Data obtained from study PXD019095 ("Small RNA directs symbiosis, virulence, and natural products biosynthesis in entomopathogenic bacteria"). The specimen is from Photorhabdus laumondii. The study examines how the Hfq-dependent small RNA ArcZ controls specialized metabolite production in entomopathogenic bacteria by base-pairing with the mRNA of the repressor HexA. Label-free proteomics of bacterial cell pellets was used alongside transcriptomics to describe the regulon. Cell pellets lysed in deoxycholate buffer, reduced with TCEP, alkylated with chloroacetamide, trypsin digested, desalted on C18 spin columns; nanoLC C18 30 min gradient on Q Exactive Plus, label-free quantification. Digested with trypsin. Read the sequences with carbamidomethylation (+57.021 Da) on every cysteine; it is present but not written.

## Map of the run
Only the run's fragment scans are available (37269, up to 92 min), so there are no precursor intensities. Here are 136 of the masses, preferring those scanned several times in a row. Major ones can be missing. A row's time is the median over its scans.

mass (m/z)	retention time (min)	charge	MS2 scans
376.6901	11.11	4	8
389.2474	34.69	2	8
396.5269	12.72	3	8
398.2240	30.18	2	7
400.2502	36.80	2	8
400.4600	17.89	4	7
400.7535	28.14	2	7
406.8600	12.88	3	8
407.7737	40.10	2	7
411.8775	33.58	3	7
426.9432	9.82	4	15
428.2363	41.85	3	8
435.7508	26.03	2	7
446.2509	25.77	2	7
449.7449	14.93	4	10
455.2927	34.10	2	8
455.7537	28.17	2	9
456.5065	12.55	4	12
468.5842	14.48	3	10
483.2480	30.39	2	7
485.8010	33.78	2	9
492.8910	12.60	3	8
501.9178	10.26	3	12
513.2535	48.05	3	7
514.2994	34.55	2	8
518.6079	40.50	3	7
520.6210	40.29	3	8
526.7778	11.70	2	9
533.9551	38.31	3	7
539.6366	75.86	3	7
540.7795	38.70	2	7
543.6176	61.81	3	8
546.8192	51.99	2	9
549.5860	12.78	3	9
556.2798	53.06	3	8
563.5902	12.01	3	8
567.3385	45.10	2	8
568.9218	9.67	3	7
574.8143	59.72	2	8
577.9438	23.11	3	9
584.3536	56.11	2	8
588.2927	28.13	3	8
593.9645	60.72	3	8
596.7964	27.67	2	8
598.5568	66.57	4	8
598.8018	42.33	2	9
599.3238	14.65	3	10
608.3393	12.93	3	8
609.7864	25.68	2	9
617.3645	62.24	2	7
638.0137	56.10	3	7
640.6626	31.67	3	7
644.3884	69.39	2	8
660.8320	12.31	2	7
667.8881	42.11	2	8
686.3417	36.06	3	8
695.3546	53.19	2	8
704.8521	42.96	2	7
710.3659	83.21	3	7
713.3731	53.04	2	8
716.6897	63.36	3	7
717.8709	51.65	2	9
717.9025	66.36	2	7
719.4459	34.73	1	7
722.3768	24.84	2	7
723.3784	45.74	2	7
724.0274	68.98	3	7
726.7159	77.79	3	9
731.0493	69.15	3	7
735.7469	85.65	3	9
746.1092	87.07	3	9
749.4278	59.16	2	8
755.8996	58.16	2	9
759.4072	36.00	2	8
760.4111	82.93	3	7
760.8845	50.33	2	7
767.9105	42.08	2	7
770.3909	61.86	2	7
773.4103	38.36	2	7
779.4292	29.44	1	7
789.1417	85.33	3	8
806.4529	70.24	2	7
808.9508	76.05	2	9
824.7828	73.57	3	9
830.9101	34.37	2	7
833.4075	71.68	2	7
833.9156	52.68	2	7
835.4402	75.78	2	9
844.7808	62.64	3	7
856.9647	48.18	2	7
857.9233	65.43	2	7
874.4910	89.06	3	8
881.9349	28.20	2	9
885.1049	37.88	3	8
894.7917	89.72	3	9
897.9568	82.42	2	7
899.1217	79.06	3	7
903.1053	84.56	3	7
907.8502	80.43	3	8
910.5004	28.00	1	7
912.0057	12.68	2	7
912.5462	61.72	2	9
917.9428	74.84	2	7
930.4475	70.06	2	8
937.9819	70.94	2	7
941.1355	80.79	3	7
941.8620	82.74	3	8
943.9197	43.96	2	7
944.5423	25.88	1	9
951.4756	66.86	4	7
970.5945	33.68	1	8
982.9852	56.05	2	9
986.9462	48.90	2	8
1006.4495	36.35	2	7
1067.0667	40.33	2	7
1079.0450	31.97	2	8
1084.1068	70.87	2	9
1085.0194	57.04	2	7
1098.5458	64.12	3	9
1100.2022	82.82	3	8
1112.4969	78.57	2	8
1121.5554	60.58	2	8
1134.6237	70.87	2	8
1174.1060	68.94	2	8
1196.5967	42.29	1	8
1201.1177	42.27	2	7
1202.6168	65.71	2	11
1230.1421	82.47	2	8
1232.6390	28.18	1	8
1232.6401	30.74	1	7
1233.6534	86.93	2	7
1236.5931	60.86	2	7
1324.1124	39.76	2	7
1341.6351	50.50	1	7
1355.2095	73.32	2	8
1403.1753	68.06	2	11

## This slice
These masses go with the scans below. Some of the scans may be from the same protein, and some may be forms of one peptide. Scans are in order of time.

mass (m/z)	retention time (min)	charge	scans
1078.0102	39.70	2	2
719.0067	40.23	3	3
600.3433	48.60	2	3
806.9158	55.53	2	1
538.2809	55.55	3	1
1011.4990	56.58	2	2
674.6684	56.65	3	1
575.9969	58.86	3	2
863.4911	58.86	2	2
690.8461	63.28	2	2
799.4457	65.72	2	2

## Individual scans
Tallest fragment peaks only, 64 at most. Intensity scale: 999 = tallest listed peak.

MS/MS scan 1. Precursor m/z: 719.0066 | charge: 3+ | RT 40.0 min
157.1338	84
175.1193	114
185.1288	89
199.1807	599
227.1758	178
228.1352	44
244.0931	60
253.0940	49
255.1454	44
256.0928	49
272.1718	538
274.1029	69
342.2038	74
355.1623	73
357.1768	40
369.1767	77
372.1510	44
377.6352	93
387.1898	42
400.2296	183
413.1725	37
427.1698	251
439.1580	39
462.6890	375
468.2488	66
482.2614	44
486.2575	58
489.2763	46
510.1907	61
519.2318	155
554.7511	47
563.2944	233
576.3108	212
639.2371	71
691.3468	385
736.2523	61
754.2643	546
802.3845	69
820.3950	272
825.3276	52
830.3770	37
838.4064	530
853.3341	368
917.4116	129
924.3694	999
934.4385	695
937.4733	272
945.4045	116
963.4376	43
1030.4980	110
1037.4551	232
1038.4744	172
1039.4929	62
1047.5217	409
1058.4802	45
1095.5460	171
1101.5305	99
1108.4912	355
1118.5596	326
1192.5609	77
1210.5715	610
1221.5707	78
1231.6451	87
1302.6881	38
Call: HDGEAEDVALALNEQYQPR
Reliability: 99%
Alternative assignments: none
Peaks accounted for: {"internal AL-CO": 157.1338, "y1": 175.1193, "internal AL": 185.1288, "internal LN": 228.1352, "internal NE": 244.0931, "b2": 253.0940, "y2-NH3": 255.1454, "y2": 272.1718, "internal LNE": 357.1768, "internal NEQ": 372.1510, "b7^2": 377.6352, "y3": 400.2296, "b8^2": 427.1698, "b4": 439.1580, "b9^2": 462.6890, "b5": 510.1907, "b10^2": 519.2318, "b11^2": 554.7511, "y4": 563.2944, "b6": 639.2371, "y5": 691.3468, "b7-H2O": 736.2523, "b7": 754.2643, "y6-H2O": 802.3845, "y6": 820.3950, "a8": 825.3276, "b8": 853.3341, "y7-NH3": 917.4116, "b9": 924.3694, "y7": 934.4385, "y8-NH3": 1030.4980, "b10": 1037.4551, "b10 isotope": 1038.4744, "b10 2nd isotope": 1039.4929, "y8": 1047.5217, "y9-NH3": 1101.5305, "b11": 1108.4912, "y9": 1118.5596, "b12": 1221.5707, "y10": 1231.6451, "y11": 1302.6881}
Probable second peptide in the scan: LIDGTVFDSSVQR (2+, m/z 718.87): b2 227.1758, b3 342.2038, y4 489.2763, y5 576.3108, y7 838.4064, y8 937.4733, y10 1095.5460, y11 1210.5715

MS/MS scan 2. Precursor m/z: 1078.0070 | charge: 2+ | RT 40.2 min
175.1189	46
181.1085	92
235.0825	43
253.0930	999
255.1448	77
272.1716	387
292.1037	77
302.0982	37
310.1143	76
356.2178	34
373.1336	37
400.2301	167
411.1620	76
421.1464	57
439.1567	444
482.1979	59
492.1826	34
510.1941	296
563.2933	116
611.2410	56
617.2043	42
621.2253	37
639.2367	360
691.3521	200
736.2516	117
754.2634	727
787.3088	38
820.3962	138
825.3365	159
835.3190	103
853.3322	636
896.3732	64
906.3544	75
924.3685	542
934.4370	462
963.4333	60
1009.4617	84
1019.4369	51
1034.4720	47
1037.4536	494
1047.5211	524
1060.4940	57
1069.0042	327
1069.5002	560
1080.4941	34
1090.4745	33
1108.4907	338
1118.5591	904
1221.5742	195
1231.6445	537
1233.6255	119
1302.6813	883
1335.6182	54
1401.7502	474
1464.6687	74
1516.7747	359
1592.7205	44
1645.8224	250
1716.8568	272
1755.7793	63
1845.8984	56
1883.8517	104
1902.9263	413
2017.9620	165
The same neutral mass as scan 1, at another charge and at about the same time. Recurring here: that scan's y4, y5, y6, y7, y8, y9, y10 and y11.
Call: HDGEAEDVALALNEQYQPR
Reliability: 99%
Alternative assignments: none
Peaks accounted for: {"y1": 175.1189, "b2-H2O": 235.0825, "b2": 253.0930, "y2-NH3": 255.1448, "y2": 272.1716, "b3-H2O": 292.1037, "internal DGE": 302.0982, "b3": 310.1143, "internal DGEA": 373.1336, "y3": 400.2301, "a4": 411.1620, "b4-H2O": 421.1464, "b4": 439.1567, "a5": 482.1979, "b5-H2O": 492.1826, "b5": 510.1941, "y4": 563.2933, "a6": 611.2410, "b6-H2O": 621.2253, "b6": 639.2367, "y5": 691.3521, "b7-H2O": 736.2516, "b7": 754.2634, "y6": 820.3962, "a8": 825.3365, "b8-H2O": 835.3190, "b8": 853.3322, "a9": 896.3732, "b9-H2O": 906.3544, "b9": 924.3685, "y7": 934.4370, "a10": 1009.4617, "b10-H2O": 1019.4369, "b10": 1037.4536, "y8": 1047.5211, "parent-H2O^2": 1069.0042, "parent-NH3^2": 1069.5002, "a11": 1080.4941, "b11-H2O": 1090.4745, "b11": 1108.4907, "y9": 1118.5591, "b12": 1221.5742, "y10": 1231.6445, "y11": 1302.6813, "b13": 1335.6182, "y12": 1401.7502, "b14": 1464.6687, "y13": 1516.7747, "b15": 1592.7205, "y14": 1645.8224, "y15": 1716.8568, "b16": 1755.7793, "y16": 1845.8984, "b17": 1883.8517, "y17": 1902.9263, "y18": 2017.9620}

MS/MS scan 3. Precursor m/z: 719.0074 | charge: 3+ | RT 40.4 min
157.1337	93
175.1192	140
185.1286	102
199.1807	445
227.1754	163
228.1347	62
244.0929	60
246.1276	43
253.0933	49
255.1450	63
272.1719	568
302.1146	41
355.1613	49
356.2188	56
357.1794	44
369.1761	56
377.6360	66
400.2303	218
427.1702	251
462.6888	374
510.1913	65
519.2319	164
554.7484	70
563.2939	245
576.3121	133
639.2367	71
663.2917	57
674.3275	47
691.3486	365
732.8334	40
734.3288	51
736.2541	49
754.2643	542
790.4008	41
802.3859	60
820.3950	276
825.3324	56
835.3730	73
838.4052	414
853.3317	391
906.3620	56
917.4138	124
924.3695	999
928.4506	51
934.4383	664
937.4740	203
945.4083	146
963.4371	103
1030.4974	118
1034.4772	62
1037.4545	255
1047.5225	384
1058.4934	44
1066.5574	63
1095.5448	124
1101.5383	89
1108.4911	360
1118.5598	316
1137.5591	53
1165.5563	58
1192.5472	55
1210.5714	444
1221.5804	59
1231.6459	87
Same neutral mass as scan 2, in a different charge state and at about the same time. Shared peaks include scan 2's y3, y4, y5, y6, y7, y8, y9 and y10.
Call: HDGEAEDVALALNEQYQPR
Reliability: 99%
Alternative assignments: none
Peaks accounted for: {"internal AL-CO": 157.1337, "y1": 175.1192, "internal AL": 185.1286, "internal LN": 228.1347, "internal NE": 244.0929, "b2": 253.0933, "y2-NH3": 255.1450, "y2": 272.1719, "internal LNE": 357.1794, "b7^2": 377.6360, "y3": 400.2303, "b8^2": 427.1702, "b9^2": 462.6888, "b5": 510.1913, "b10^2": 519.2319, "b11^2": 554.7484, "y4": 563.2939, "b6": 639.2367, "y5-NH3": 674.3275, "y5": 691.3486, "b14^2": 732.8334, "b7-H2O": 736.2541, "b7": 754.2643, "y6-H2O": 802.3859, "y6": 820.3950, "a8": 825.3324, "b8": 853.3317, "b9-H2O": 906.3620, "y7-NH3": 917.4138, "b9": 924.3695, "y7": 934.4383, "y8-NH3": 1030.4974, "b10": 1037.4545, "y8": 1047.5225, "y9-NH3": 1101.5383, "b11": 1108.4911, "y9": 1118.5598, "b12": 1221.5804, "y10": 1231.6459}
Probable second peptide in the scan: LIDGTVFDSSVQR (2+, m/z 718.87): b2 227.1754, y5 576.3121, y7 838.4052, y8 937.4740, y10 1095.5448, y11 1210.5714

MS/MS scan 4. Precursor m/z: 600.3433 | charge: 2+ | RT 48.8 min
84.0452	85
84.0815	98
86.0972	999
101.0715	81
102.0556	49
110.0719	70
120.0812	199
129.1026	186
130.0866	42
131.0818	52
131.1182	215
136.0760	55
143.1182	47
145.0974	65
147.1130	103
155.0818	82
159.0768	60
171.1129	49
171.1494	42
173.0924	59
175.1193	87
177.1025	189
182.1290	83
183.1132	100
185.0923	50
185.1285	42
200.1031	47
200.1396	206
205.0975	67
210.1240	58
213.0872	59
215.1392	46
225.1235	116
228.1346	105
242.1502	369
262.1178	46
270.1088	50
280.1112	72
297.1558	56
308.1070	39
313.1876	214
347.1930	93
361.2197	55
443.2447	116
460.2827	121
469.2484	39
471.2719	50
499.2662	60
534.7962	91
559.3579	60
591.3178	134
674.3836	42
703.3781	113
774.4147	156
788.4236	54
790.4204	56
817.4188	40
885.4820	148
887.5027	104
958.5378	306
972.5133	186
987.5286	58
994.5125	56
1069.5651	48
Call: IQALAGWIAEK
Reliability: 99%
Alternative assignments: none
Peaks accounted for: {"Imm-E-H2O": 84.0452, "Imm-K-NH3": 84.0815, "Imm-L/I": 86.0972, "Imm-Q": 101.0715, "Imm-E": 102.0556, "y1-H2O": 129.1026, "y1-NH3": 130.0866, "y1": 147.1130, "internal AL": 185.1285, "internal QA": 200.1031, "b2-NH3": 225.1235, "b2": 242.1502, "b3": 313.1876, "y3": 347.1930, "y10-H2O^2": 534.7962, "y6": 703.3781, "y7": 774.4147, "y8": 887.5027, "y9": 958.5378, "y10-NH3": 1069.5651}

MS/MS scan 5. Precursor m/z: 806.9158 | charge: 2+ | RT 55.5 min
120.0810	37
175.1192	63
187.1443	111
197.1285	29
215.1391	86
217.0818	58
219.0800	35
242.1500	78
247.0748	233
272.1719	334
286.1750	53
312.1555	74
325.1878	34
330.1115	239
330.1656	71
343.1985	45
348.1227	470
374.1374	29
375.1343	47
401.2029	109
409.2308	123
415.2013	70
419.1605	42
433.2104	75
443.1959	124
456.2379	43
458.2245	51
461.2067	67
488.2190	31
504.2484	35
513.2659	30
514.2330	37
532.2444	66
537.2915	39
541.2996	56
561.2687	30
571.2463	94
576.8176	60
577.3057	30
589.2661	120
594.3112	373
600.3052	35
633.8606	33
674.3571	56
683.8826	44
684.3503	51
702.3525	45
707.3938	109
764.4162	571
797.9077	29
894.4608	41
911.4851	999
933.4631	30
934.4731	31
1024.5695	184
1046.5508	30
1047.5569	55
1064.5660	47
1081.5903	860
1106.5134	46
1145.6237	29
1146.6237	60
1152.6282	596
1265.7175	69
Call: MDTLAGIFGIGQHPR
Reliability: 99%
Alternative assignments: none
Peaks accounted for: {"Imm-F": 120.0810, "y1": 175.1192, "internal TL-CO": 187.1443, "internal TL-H2O": 197.1285, "internal TL": 215.1391, "internal DT": 217.0818, "a2": 219.0800, "internal LAG": 242.1500, "b2": 247.0748, "y2": 272.1719, "internal TLA": 286.1750, "internal DTL-H2O": 312.1555, "b3-H2O": 330.1115, "internal DTL": 330.1656, "internal TLAG": 343.1985, "b3": 348.1227, "internal DTLA": 401.2029, "y3": 409.2308, "a4": 433.2104, "b4-H2O": 443.1959, "b4": 461.2067, "a5": 504.2484, "b5-H2O": 514.2330, "b5": 532.2444, "y4": 537.2915, "y10^2": 541.2996, "a6": 561.2687, "y11^2": 576.8176, "b6": 589.2661, "y5": 594.3112, "a7": 674.3571, "y13^2": 683.8826, "b7": 702.3525, "y6": 707.3938, "y7": 764.4162, "parent-H2O^2": 797.9077, "y8-NH3": 894.4608, "y8": 911.4851, "y9": 1024.5695, "y10-NH3": 1064.5660, "y10": 1081.5903, "y11": 1152.6282, "y12": 1265.7175}

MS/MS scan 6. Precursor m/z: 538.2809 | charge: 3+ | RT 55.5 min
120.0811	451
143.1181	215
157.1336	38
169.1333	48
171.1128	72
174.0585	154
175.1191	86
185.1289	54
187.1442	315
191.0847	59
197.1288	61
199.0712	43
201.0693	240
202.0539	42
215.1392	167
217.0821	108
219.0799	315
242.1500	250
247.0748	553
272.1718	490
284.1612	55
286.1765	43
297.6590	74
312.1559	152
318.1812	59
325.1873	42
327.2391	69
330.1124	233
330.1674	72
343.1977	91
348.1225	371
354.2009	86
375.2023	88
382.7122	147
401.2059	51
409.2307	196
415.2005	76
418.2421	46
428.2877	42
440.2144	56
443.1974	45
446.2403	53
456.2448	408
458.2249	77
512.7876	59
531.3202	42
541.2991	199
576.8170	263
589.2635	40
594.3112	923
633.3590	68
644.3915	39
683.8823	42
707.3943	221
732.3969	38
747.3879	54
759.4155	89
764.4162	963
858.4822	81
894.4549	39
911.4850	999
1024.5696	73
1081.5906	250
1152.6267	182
Same neutral mass as scan 5, at another charge and at about the same time. The peaks in common include scan 5's y7, y8, y9, y10, y10^2, y11, y11^2 and y13^2.
Call: MDTLAGIFGIGQHPR
Reliability: 99%
Alternative assignments: none
Peaks accounted for: {"Imm-F": 120.0811, "internal GI-CO": 143.1181, "internal LA-CO": 157.1336, "internal GI": 171.1128, "y1": 175.1191, "internal LA": 185.1289, "internal TL-CO": 187.1442, "internal TL-H2O": 197.1288, "internal DT-H2O": 199.0712, "internal TL": 215.1392, "internal DT": 217.0821, "a2": 219.0799, "internal LAG": 242.1500, "b2": 247.0748, "y2": 272.1718, "internal TLA": 286.1765, "y5^2": 297.6590, "internal DTL-H2O": 312.1559, "internal GIF": 318.1812, "b3-H2O": 330.1124, "internal DTL": 330.1674, "internal TLAG": 343.1977, "b3": 348.1225, "y6^2": 354.2009, "internal GIFG": 375.2023, "y7^2": 382.7122, "internal DTLA": 401.2059, "y3": 409.2307, "b4-H2O": 443.1974, "y8^2": 456.2448, "y9^2": 512.7876, "y10^2": 541.2991, "y11^2": 576.8170, "b6": 589.2635, "y5": 594.3112, "y12^2": 633.3590, "y13^2": 683.8823, "y6": 707.3943, "y14-H2O^2": 732.3969, "y7-NH3": 747.3879, "y7": 764.4162, "y8-NH3": 894.4549, "y8": 911.4850, "y9": 1024.5696, "y10": 1081.5906, "y11": 1152.6267}

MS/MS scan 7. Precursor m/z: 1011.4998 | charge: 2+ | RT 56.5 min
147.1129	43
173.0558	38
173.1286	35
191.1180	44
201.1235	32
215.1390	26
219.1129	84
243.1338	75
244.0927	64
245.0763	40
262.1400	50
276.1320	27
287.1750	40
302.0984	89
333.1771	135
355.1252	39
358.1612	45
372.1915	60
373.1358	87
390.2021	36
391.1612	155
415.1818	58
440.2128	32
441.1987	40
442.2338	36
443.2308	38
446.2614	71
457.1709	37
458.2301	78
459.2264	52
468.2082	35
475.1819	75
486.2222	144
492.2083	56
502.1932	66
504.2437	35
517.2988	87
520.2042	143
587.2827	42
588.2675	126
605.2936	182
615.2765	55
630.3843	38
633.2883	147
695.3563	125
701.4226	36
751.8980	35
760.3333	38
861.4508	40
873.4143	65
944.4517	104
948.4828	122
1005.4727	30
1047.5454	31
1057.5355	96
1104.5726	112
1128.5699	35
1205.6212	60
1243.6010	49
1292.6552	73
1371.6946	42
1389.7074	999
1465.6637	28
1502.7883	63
Call: FAGDELPSTGVSCALAIADK
Reliability: 99%
Alternative assignments: none
Peaks accounted for: {"y1": 147.1129, "internal GD": 173.0558, "a2": 191.1180, "internal EL-CO": 215.1390, "b2": 219.1129, "internal EL": 243.1338, "internal AGD": 244.0927, "internal DE": 245.0763, "y2": 262.1400, "b3": 276.1320, "internal GDE": 302.0984, "y3": 333.1771, "internal DEL": 358.1612, "internal AGDE": 373.1358, "b4": 391.1612, "internal GDEL": 415.1818, "internal PSTGV": 442.2338, "y4": 446.2614, "a5": 492.2083, "b5-H2O": 502.1932, "y5": 517.2988, "b5": 520.2042, "a6": 605.2936, "b6-H2O": 615.2765, "y6": 630.3843, "b6": 633.2883, "y14^2": 695.3563, "y7": 701.4226, "y15^2": 751.8980, "y8": 861.4508, "y9": 948.4828, "y10": 1047.5454, "y11": 1104.5726, "y12": 1205.6212, "y13": 1292.6552, "y14-H2O": 1371.6946, "y14": 1389.7074, "y15": 1502.7883}

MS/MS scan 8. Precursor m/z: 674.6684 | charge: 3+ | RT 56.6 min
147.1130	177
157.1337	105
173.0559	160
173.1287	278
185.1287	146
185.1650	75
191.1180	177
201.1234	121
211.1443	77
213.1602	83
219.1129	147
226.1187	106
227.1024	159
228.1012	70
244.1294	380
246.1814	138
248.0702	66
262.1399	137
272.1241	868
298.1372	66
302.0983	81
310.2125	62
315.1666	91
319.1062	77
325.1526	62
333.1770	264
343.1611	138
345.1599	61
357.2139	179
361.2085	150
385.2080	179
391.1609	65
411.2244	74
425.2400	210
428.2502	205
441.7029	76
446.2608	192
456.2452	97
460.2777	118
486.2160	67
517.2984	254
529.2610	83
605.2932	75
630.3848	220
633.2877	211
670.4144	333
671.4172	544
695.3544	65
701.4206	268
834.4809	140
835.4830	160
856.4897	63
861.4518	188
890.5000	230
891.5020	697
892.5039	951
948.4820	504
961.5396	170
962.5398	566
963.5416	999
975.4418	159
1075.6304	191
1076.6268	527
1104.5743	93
The same neutral mass as scan 7, in a different charge state and at about the same time. The peaks in common include that scan's y4, y5, y6, y7, y8, y9, y11 and y14^2.
Call: FAGDELPSTGVSCALAIADK
Reliability: 99%
Alternative assignments: none
Peaks accounted for: {"y1": 147.1130, "a2": 191.1180, "b2": 219.1129, "y2-H2O": 244.1294, "y2": 262.1399, "internal GDE": 302.0983, "y3-H2O": 315.1666, "internal SCA": 319.1062, "y3": 333.1770, "internal PSTG": 343.1611, "internal CAL": 345.1599, "b4": 391.1609, "y4-H2O": 428.2502, "y4": 446.2608, "y5": 517.2984, "internal PSTGVS": 529.2610, "a6": 605.2932, "y6": 630.3848, "b6": 633.2877, "y14^2": 695.3544, "y7": 701.4206, "y8": 861.4518, "y9": 948.4820, "b10": 975.4418, "y11": 1104.5743}

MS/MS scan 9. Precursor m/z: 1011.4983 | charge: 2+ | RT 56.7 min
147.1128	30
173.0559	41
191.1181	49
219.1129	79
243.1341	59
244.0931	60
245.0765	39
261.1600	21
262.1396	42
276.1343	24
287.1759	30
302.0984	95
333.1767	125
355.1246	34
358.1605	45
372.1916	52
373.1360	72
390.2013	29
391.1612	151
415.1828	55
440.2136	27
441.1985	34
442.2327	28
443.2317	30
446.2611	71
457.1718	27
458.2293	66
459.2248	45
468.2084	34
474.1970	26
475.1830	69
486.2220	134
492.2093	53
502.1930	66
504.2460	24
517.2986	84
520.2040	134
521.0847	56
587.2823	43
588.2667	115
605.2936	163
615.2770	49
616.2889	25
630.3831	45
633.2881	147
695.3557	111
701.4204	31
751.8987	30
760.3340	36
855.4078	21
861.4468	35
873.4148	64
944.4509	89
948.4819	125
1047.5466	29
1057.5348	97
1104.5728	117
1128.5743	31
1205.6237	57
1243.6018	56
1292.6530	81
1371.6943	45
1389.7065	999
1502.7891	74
The same neutral mass as scan 8, at another charge and at about the same time. Recurring here: scan 8's y4, y5, y6, y7, y8, y9, y11 and y14^2.
Call: FAGDELPSTGVSCALAIADK
Reliability: 99%
Alternative assignments: none
Peaks accounted for: {"y1": 147.1128, "internal GD": 173.0559, "a2": 191.1181, "b2": 219.1129, "internal EL": 243.1341, "internal AGD": 244.0931, "internal DE": 245.0765, "y2": 262.1396, "b3": 276.1343, "internal GDE": 302.0984, "y3": 333.1767, "internal DEL": 358.1605, "internal AGDE": 373.1360, "b4": 391.1612, "internal GDEL": 415.1828, "internal PSTGV": 442.2327, "y4": 446.2611, "a5": 492.2093, "b5-H2O": 502.1930, "y5": 517.2986, "b5": 520.2040, "a6": 605.2936, "b6-H2O": 615.2770, "b6-H2O isotope": 616.2889, "y6": 630.3831, "b6": 633.2881, "y14^2": 695.3557, "y7": 701.4204, "y15^2": 751.8987, "y8": 861.4468, "y9": 948.4819, "y10": 1047.5466, "y11": 1104.5728, "y12": 1205.6237, "y13": 1292.6530, "y14-H2O": 1371.6943, "y14": 1389.7065, "y15": 1502.7891}

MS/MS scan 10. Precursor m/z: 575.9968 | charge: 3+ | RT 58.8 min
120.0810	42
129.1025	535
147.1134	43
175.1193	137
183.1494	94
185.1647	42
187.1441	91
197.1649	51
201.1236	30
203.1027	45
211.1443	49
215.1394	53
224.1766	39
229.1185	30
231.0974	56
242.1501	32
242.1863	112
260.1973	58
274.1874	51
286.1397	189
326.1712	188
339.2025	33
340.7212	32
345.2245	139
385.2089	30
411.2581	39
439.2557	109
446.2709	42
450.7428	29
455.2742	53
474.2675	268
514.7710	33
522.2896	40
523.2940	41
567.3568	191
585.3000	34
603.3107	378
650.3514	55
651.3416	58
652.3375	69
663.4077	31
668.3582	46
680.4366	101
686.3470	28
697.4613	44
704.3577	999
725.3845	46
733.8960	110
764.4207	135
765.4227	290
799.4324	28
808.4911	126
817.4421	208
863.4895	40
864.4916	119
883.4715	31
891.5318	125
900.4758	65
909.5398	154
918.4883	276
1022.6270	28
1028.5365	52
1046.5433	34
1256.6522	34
Call: KLPLDLQTLTEEAVR
Reliability: 99%
Alternative assignments: none
Peaks accounted for: {"y1": 175.1193, "internal LP-CO": 183.1494, "internal TL-CO": 187.1441, "internal LD-CO": 201.1236, "internal TE-CO": 203.1027, "internal LP": 211.1443, "internal TL": 215.1394, "b2-H2O": 224.1766, "internal LD": 229.1185, "internal TE": 231.0974, "internal LQ": 242.1501, "b2": 242.1863, "y2": 274.1874, "internal PLD": 326.1712, "b6^2": 340.7212, "y3": 345.2245, "internal LPLD": 439.2557, "b8-H2O^2": 446.2709, "y8-H2O^2": 450.7428, "b8^2": 455.2742, "y4": 474.2675, "y9-H2O^2": 514.7710, "y5-H2O": 585.3000, "y5": 603.3107, "b6-NH3": 663.4077, "internal PLDLQT": 668.3582, "b6": 680.4366, "y6-H2O": 686.3470, "y6": 704.3577, "y13-H2O^2": 733.8960, "b7": 808.4911, "y7": 817.4421, "b8-H2O": 891.5318, "y8-H2O": 900.4758, "b8": 909.5398, "y8": 918.4883, "b9": 1022.6270, "y9-H2O": 1028.5365, "y9": 1046.5433, "y11-H2O": 1256.6522}
Probable second peptide in the scan: GDLVLEFDLK (2+, m/z 574.81): y1 147.1134, y2 260.1973, b3 286.1397, b4 385.2089, y4 522.2896, y5 651.3416, y6 764.4207, y7 863.4895

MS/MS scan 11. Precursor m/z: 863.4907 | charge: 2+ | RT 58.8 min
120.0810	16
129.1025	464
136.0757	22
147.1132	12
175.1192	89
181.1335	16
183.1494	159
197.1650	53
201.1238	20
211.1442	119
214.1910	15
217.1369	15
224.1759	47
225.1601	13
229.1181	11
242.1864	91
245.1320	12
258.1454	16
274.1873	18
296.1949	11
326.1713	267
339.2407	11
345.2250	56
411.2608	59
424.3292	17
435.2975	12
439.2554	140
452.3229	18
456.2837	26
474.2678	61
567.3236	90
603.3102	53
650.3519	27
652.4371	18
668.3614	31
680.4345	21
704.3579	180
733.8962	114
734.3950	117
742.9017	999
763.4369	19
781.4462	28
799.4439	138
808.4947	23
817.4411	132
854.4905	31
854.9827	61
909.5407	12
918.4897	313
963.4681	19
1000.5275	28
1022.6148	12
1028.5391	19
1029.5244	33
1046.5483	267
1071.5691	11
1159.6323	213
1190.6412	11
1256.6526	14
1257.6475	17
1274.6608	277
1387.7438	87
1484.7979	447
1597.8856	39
Same neutral mass as scan 10, at another charge and at about the same time. Recurring here: that scan's y2, y3, y4, y5, y6, y7, y8 and y9.
Call: KLPLDLQTLTEEAVR
Reliability: 99%
Alternative assignments: none
Peaks accounted for: {"y1": 175.1192, "internal LP-CO": 183.1494, "internal LD-CO": 201.1238, "internal LP": 211.1442, "a2": 214.1910, "b2-H2O": 224.1759, "b2-NH3": 225.1601, "internal LD": 229.1181, "b2": 242.1864, "y2": 274.1873, "internal PLD": 326.1713, "b3": 339.2407, "y3": 345.2250, "a4": 424.3292, "b4-NH3": 435.2975, "internal LPLD": 439.2554, "b4": 452.3229, "internal LQTL": 456.2837, "y4": 474.2678, "y5": 603.3102, "a6": 652.4371, "internal PLDLQT": 668.3614, "b6": 680.4345, "y6": 704.3579, "y13-H2O^2": 733.8962, "y13-NH3^2": 734.3950, "y13^2": 742.9017, "y14^2": 799.4439, "b7": 808.4947, "y7": 817.4411, "parent-H2O^2": 854.4905, "parent-NH3^2": 854.9827, "b8": 909.5407, "y8": 918.4897, "y9-H2O": 1028.5391, "y9-NH3": 1029.5244, "y9": 1046.5483, "y10": 1159.6323, "y11-H2O": 1256.6526, "y11-H2O isotope": 1257.6475, "y11": 1274.6608, "y12": 1387.7438, "y13": 1484.7979, "y14": 1597.8856}

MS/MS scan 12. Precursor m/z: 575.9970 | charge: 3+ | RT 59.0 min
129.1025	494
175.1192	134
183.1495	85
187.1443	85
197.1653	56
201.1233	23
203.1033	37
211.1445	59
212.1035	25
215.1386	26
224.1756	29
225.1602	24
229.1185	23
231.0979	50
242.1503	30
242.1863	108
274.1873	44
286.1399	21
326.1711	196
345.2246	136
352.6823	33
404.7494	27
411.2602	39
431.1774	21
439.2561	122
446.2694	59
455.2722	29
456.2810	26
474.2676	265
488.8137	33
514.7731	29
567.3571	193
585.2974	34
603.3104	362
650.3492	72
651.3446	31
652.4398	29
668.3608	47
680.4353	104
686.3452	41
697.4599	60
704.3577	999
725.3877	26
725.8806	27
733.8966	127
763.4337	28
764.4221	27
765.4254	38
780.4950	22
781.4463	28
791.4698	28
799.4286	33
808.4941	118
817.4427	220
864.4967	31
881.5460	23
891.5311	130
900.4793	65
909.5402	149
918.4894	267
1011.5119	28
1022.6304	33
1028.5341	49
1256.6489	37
The same precursor as scan 10 and at about the same time. Shared peaks include scan 10's y1, y2, y3, y4, y5, y6, y7 and y8.
Call: KLPLDLQTLTEEAVR
Reliability: 99%
Alternative assignments: none
Peaks accounted for: {"y1": 175.1192, "internal LP-CO": 183.1495, "internal TL-CO": 187.1443, "internal LD-CO": 201.1233, "internal TE-CO": 203.1033, "internal LP": 211.1445, "internal TL": 215.1386, "b2-H2O": 224.1756, "b2-NH3": 225.1602, "internal LD": 229.1185, "internal TE": 231.0979, "internal LQ": 242.1503, "b2": 242.1863, "y2": 274.1873, "internal PLD": 326.1711, "y3": 345.2246, "y6^2": 352.6823, "b7^2": 404.7494, "internal TEEA": 431.1774, "internal LPLD": 439.2561, "b8-H2O^2": 446.2694, "b8^2": 455.2722, "internal LQTL": 456.2810, "y4": 474.2676, "y9-H2O^2": 514.7731, "y5-H2O": 585.2974, "y5": 603.3104, "a6": 652.4398, "internal PLDLQT": 668.3608, "b6": 680.4353, "y6-H2O": 686.3452, "y6": 704.3577, "y13-H2O^2": 733.8966, "a7": 780.4950, "b7-NH3": 791.4698, "b7": 808.4941, "y7": 817.4427, "a8": 881.5460, "b8-H2O": 891.5311, "y8-H2O": 900.4793, "b8": 909.5402, "y8": 918.4894, "b9": 1022.6304, "y9-H2O": 1028.5341, "y11-H2O": 1256.6489}

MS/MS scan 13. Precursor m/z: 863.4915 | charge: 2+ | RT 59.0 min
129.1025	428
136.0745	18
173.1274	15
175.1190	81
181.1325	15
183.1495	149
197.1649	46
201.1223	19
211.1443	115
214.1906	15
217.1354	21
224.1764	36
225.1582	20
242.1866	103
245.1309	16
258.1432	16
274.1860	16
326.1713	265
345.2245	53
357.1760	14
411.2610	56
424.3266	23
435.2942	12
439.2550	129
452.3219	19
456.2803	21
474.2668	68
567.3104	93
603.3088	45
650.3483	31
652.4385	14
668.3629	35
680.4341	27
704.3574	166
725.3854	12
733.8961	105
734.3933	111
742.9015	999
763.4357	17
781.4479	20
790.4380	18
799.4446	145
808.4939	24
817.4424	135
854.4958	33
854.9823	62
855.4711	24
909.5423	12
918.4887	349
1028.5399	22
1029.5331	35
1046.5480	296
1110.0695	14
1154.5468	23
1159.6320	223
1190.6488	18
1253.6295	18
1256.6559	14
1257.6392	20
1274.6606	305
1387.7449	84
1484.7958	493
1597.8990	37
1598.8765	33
The same neutral mass as scan 10, in a different charge state and at about the same time. The peaks in common include that scan's y2, y3, y4, y5, y6, y7, y8 and y9.
Call: KLPLDLQTLTEEAVR
Reliability: 99%
Alternative assignments: none
Peaks accounted for: {"y1": 175.1190, "internal LP-CO": 183.1495, "internal LP": 211.1443, "a2": 214.1906, "b2-H2O": 224.1764, "b2-NH3": 225.1582, "b2": 242.1866, "y2": 274.1860, "internal PLD": 326.1713, "y3": 345.2245, "internal DLQ": 357.1760, "a4": 424.3266, "b4-NH3": 435.2942, "internal LPLD": 439.2550, "b4": 452.3219, "internal LQTL": 456.2803, "y4": 474.2668, "internal PLDLQ": 567.3104, "y5": 603.3088, "a6": 652.4385, "internal PLDLQT": 668.3629, "b6": 680.4341, "y6": 704.3574, "y13-H2O^2": 733.8961, "y13-NH3^2": 734.3933, "y13^2": 742.9015, "y14-H2O^2": 790.4380, "y14^2": 799.4446, "b7": 808.4939, "y7": 817.4424, "parent-NH3^2": 854.9823, "parent-NH3^2 isotope": 855.4711, "b8": 909.5423, "y8": 918.4887, "y9-H2O": 1028.5399, "y9": 1046.5480, "y10": 1159.6320, "y11-H2O": 1256.6559, "y11-NH3": 1257.6392, "y11": 1274.6606, "y12": 1387.7449, "y13": 1484.7958}

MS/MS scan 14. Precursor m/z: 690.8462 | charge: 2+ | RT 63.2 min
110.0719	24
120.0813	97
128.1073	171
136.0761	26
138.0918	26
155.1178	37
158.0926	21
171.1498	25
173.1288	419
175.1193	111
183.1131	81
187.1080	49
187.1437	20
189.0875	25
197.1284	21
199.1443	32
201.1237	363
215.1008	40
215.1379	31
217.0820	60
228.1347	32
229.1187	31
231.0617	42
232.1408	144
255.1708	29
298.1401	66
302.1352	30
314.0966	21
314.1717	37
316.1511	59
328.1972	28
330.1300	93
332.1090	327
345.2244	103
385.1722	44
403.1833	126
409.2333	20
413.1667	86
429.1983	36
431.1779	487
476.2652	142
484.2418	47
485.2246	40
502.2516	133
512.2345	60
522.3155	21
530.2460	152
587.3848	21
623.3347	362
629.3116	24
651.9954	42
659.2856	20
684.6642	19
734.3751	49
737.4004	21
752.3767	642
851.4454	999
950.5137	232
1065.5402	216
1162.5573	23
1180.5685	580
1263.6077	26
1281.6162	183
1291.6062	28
Call: VTDDVVEFMLGR
Reliability: 99%
Alternative assignments: none
Peaks accounted for: {"Imm-F": 120.0813, "y1-NH3": 158.0926, "internal VV-CO": 171.1498, "a2": 173.1288, "y1": 175.1193, "b2-H2O": 183.1131, "internal DV-CO": 187.1080, "internal TD-CO": 189.0875, "internal VV": 199.1443, "b2": 201.1237, "internal DV": 215.1008, "internal TD": 217.0820, "internal VE": 229.1187, "internal DD": 231.0617, "y2": 232.1408, "b3-H2O": 298.1401, "internal TDD-H2O": 314.0966, "internal DVV": 314.1717, "b3": 316.1511, "y3-NH3": 328.1972, "internal DDV": 330.1300, "internal TDD": 332.1090, "y3": 345.2244, "a4": 403.1833, "b4-H2O": 413.1667, "internal DDVV": 429.1983, "b4": 431.1779, "y4": 476.2652, "a5": 502.2516, "b5-H2O": 512.2345, "b5": 530.2460, "y5": 623.3347, "b6": 629.3116, "y6": 752.3767, "y7": 851.4454, "y8": 950.5137, "y9": 1065.5402, "y10-H2O": 1162.5573, "y10": 1180.5685, "y11-H2O": 1263.6077, "y11": 1281.6162}

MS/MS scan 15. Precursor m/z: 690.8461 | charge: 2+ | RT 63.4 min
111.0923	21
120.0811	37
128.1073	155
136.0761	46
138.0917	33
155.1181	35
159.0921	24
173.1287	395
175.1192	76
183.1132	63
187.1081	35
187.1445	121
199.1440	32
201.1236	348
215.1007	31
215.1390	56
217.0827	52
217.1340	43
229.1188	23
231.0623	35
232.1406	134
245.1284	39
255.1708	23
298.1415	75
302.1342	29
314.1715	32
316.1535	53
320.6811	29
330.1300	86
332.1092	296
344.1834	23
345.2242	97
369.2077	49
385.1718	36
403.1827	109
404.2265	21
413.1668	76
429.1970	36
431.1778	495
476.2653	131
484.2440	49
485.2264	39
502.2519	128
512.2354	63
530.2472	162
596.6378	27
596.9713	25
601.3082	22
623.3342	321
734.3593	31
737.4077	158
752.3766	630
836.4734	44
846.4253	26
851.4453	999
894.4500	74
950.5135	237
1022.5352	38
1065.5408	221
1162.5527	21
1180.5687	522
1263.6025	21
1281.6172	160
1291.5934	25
Same precursor as scan 14 and at about the same time. Recurring here: that scan's y4, y5, y6, y7, y8, y9, y10 and y11.
Call: VTDDVVEFMLGR
Reliability: 99%
Alternative assignments: none
Peaks accounted for: {"Imm-F": 120.0811, "a2": 173.1287, "y1": 175.1192, "b2-H2O": 183.1132, "internal DV-CO": 187.1081, "internal VV": 199.1440, "b2": 201.1236, "internal DV": 215.1007, "internal TD": 217.0827, "internal ML-CO": 217.1340, "internal VE": 229.1188, "internal DD": 231.0623, "y2": 232.1406, "internal ML": 245.1284, "b3-H2O": 298.1415, "internal DVV": 314.1715, "b3": 316.1535, "internal DDV": 330.1300, "internal TDD": 332.1092, "y3": 345.2242, "a4": 403.1827, "b4-H2O": 413.1668, "internal DDVV": 429.1970, "b4": 431.1778, "y4": 476.2653, "a5": 502.2519, "b5-H2O": 512.2354, "b5": 530.2472, "y5": 623.3342, "y6-H2O": 734.3593, "y6": 752.3766, "y7": 851.4453, "y8": 950.5135, "y9": 1065.5408, "y10-H2O": 1162.5527, "y10": 1180.5687, "y11-H2O": 1263.6025, "y11": 1281.6172}

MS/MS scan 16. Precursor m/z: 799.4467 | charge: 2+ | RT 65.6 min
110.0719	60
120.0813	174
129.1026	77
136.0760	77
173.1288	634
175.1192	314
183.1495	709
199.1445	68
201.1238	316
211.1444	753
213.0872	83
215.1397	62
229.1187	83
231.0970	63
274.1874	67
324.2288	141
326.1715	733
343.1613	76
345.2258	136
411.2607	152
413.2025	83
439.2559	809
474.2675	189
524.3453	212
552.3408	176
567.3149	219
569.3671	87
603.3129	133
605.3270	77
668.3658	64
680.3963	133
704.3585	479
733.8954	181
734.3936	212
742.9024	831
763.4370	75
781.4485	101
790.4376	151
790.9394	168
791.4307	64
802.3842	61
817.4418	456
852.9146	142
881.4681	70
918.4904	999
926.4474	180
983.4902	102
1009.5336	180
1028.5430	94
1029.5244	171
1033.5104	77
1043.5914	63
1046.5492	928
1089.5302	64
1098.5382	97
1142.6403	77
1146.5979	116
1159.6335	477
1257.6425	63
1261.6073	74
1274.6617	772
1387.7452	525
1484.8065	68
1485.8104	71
Compared with scan 11, this peptide measures about 128.09 Da lighter. The peaks in common include scan 11's y7, y8, y9, y10, y11, y12, y13 and y13^2. Moved by the same mass: scan 11's b4 to 324.2288 (b3 here), b6 to 552.3408 (b5 here), b7 to 680.3963 (b6 here), b8 to 781.4485 (b7 here).
Call: LPLDLQTLTEEAVR
Reliability: 99%
Alternative assignments: none
Peaks accounted for: {"y1": 175.1192, "a2": 183.1495, "b2": 211.1444, "internal TE-H2O": 213.0872, "internal TL": 215.1397, "internal LD": 229.1187, "internal TE": 231.0970, "y2": 274.1874, "b3": 324.2288, "internal PLD": 326.1715, "y3": 345.2258, "a4": 411.2607, "b4": 439.2559, "y4": 474.2675, "a5": 524.3453, "b5": 552.3408, "internal PLDLQ": 567.3149, "y5": 603.3129, "internal PLDLQT": 668.3658, "b6": 680.3963, "y6": 704.3585, "y13-H2O^2": 733.8954, "y13-NH3^2": 734.3936, "y13^2": 742.9024, "b7-H2O": 763.4370, "b7": 781.4485, "parent-H2O^2": 790.4376, "parent-H2O^2 isotope": 790.9394, "parent-H2O^2 2nd isotope": 791.4307, "y7": 817.4418, "y8": 918.4904, "y9-H2O": 1028.5430, "y9-NH3": 1029.5244, "y9": 1046.5492, "y10": 1159.6335, "y11-NH3": 1257.6425, "y11": 1274.6617, "y12": 1387.7452, "y13": 1484.8065, "y13 isotope": 1485.8104}
Probable second peptide in the scan: SIETLFTNDLDHGAYISETLR (3+, m/z 799.07): b2 201.1238, y5 605.3270, y7 881.4681, y9 1009.5336, y10 1146.5979, y11 1261.6073

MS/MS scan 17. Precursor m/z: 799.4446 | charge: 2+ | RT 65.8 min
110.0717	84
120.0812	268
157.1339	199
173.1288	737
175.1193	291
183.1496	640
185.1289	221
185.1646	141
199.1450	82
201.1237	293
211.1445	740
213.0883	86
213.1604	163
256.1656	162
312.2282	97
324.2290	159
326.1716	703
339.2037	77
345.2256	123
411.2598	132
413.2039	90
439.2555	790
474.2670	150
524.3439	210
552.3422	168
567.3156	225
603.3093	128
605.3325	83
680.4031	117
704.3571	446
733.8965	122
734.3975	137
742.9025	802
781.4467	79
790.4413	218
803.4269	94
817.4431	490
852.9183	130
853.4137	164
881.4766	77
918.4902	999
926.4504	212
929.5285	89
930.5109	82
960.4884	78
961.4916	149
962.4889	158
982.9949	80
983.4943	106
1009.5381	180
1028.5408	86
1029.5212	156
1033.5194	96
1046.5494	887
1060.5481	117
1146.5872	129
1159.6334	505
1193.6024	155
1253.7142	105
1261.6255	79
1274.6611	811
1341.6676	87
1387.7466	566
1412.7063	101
The same precursor as scan 16 and at about the same time. Recurring here: that scan's y6, y7, y8, y9, y10, y11, y12 and y13^2.
Call: LPLDLQTLTEEAVR
Reliability: 99%
Alternative assignments: none
Peaks accounted for: {"y1": 175.1193, "a2": 183.1496, "b2": 211.1445, "b3": 324.2290, "internal PLD": 326.1716, "y3": 345.2256, "a4": 411.2598, "b4": 439.2555, "y4": 474.2670, "a5": 524.3439, "b5": 552.3422, "internal PLDLQ": 567.3156, "y5": 603.3093, "b6": 680.4031, "y6": 704.3571, "y13-H2O^2": 733.8965, "y13-H2O^2 isotope": 734.3975, "y13^2": 742.9025, "b7": 781.4467, "parent-H2O^2": 790.4413, "y7": 817.4431, "y8": 918.4902, "y9-H2O": 1028.5408, "y9-NH3": 1029.5212, "y9": 1046.5494, "y10": 1159.6334, "y11": 1274.6611, "y12": 1387.7466}
Probable second peptide in the scan: SIETLFTNDLDHGAYISETLR (3+, m/z 799.07): b2 201.1237, y5 605.3325, y7 881.4766, y9 1009.5381, y10 1146.5872, y11 1261.6255

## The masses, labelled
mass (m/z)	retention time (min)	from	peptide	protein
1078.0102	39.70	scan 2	HDGEAEDVALALNEQYQPR	glyS
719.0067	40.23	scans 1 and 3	HDGEAEDVALALNEQYQPR	glyS
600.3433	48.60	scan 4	IQALAGWIAEK	glyS
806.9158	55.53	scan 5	MDTLAGIFGIGQHPR	glyS
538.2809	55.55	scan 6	MDTLAGIFGIGQHPR	glyS
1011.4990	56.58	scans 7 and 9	FAGDELPSTGVSCALAIADK	glyS
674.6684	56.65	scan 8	FAGDELPSTGVSCALAIADK	glyS
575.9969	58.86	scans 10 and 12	KLPLDLQTLTEEAVR	glyS
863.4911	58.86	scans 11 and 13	KLPLDLQTLTEEAVR	glyS
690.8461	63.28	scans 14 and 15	VTDDVVEFMLGR	glyS
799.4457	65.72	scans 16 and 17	LPLDLQTLTEEAVR	glyS

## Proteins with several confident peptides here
- Scans 1, 2, 3, 4, 5, 6, 7, 8, 9, 10, 11, 12, 13, 14, 15, 16 and 17: 7 peptides of Glycine--tRNA ligase beta subunit (glyS, Q7MB99). These scans cover residues 368-378, 419-472, 495-509 and 520-531 of its 689 residues.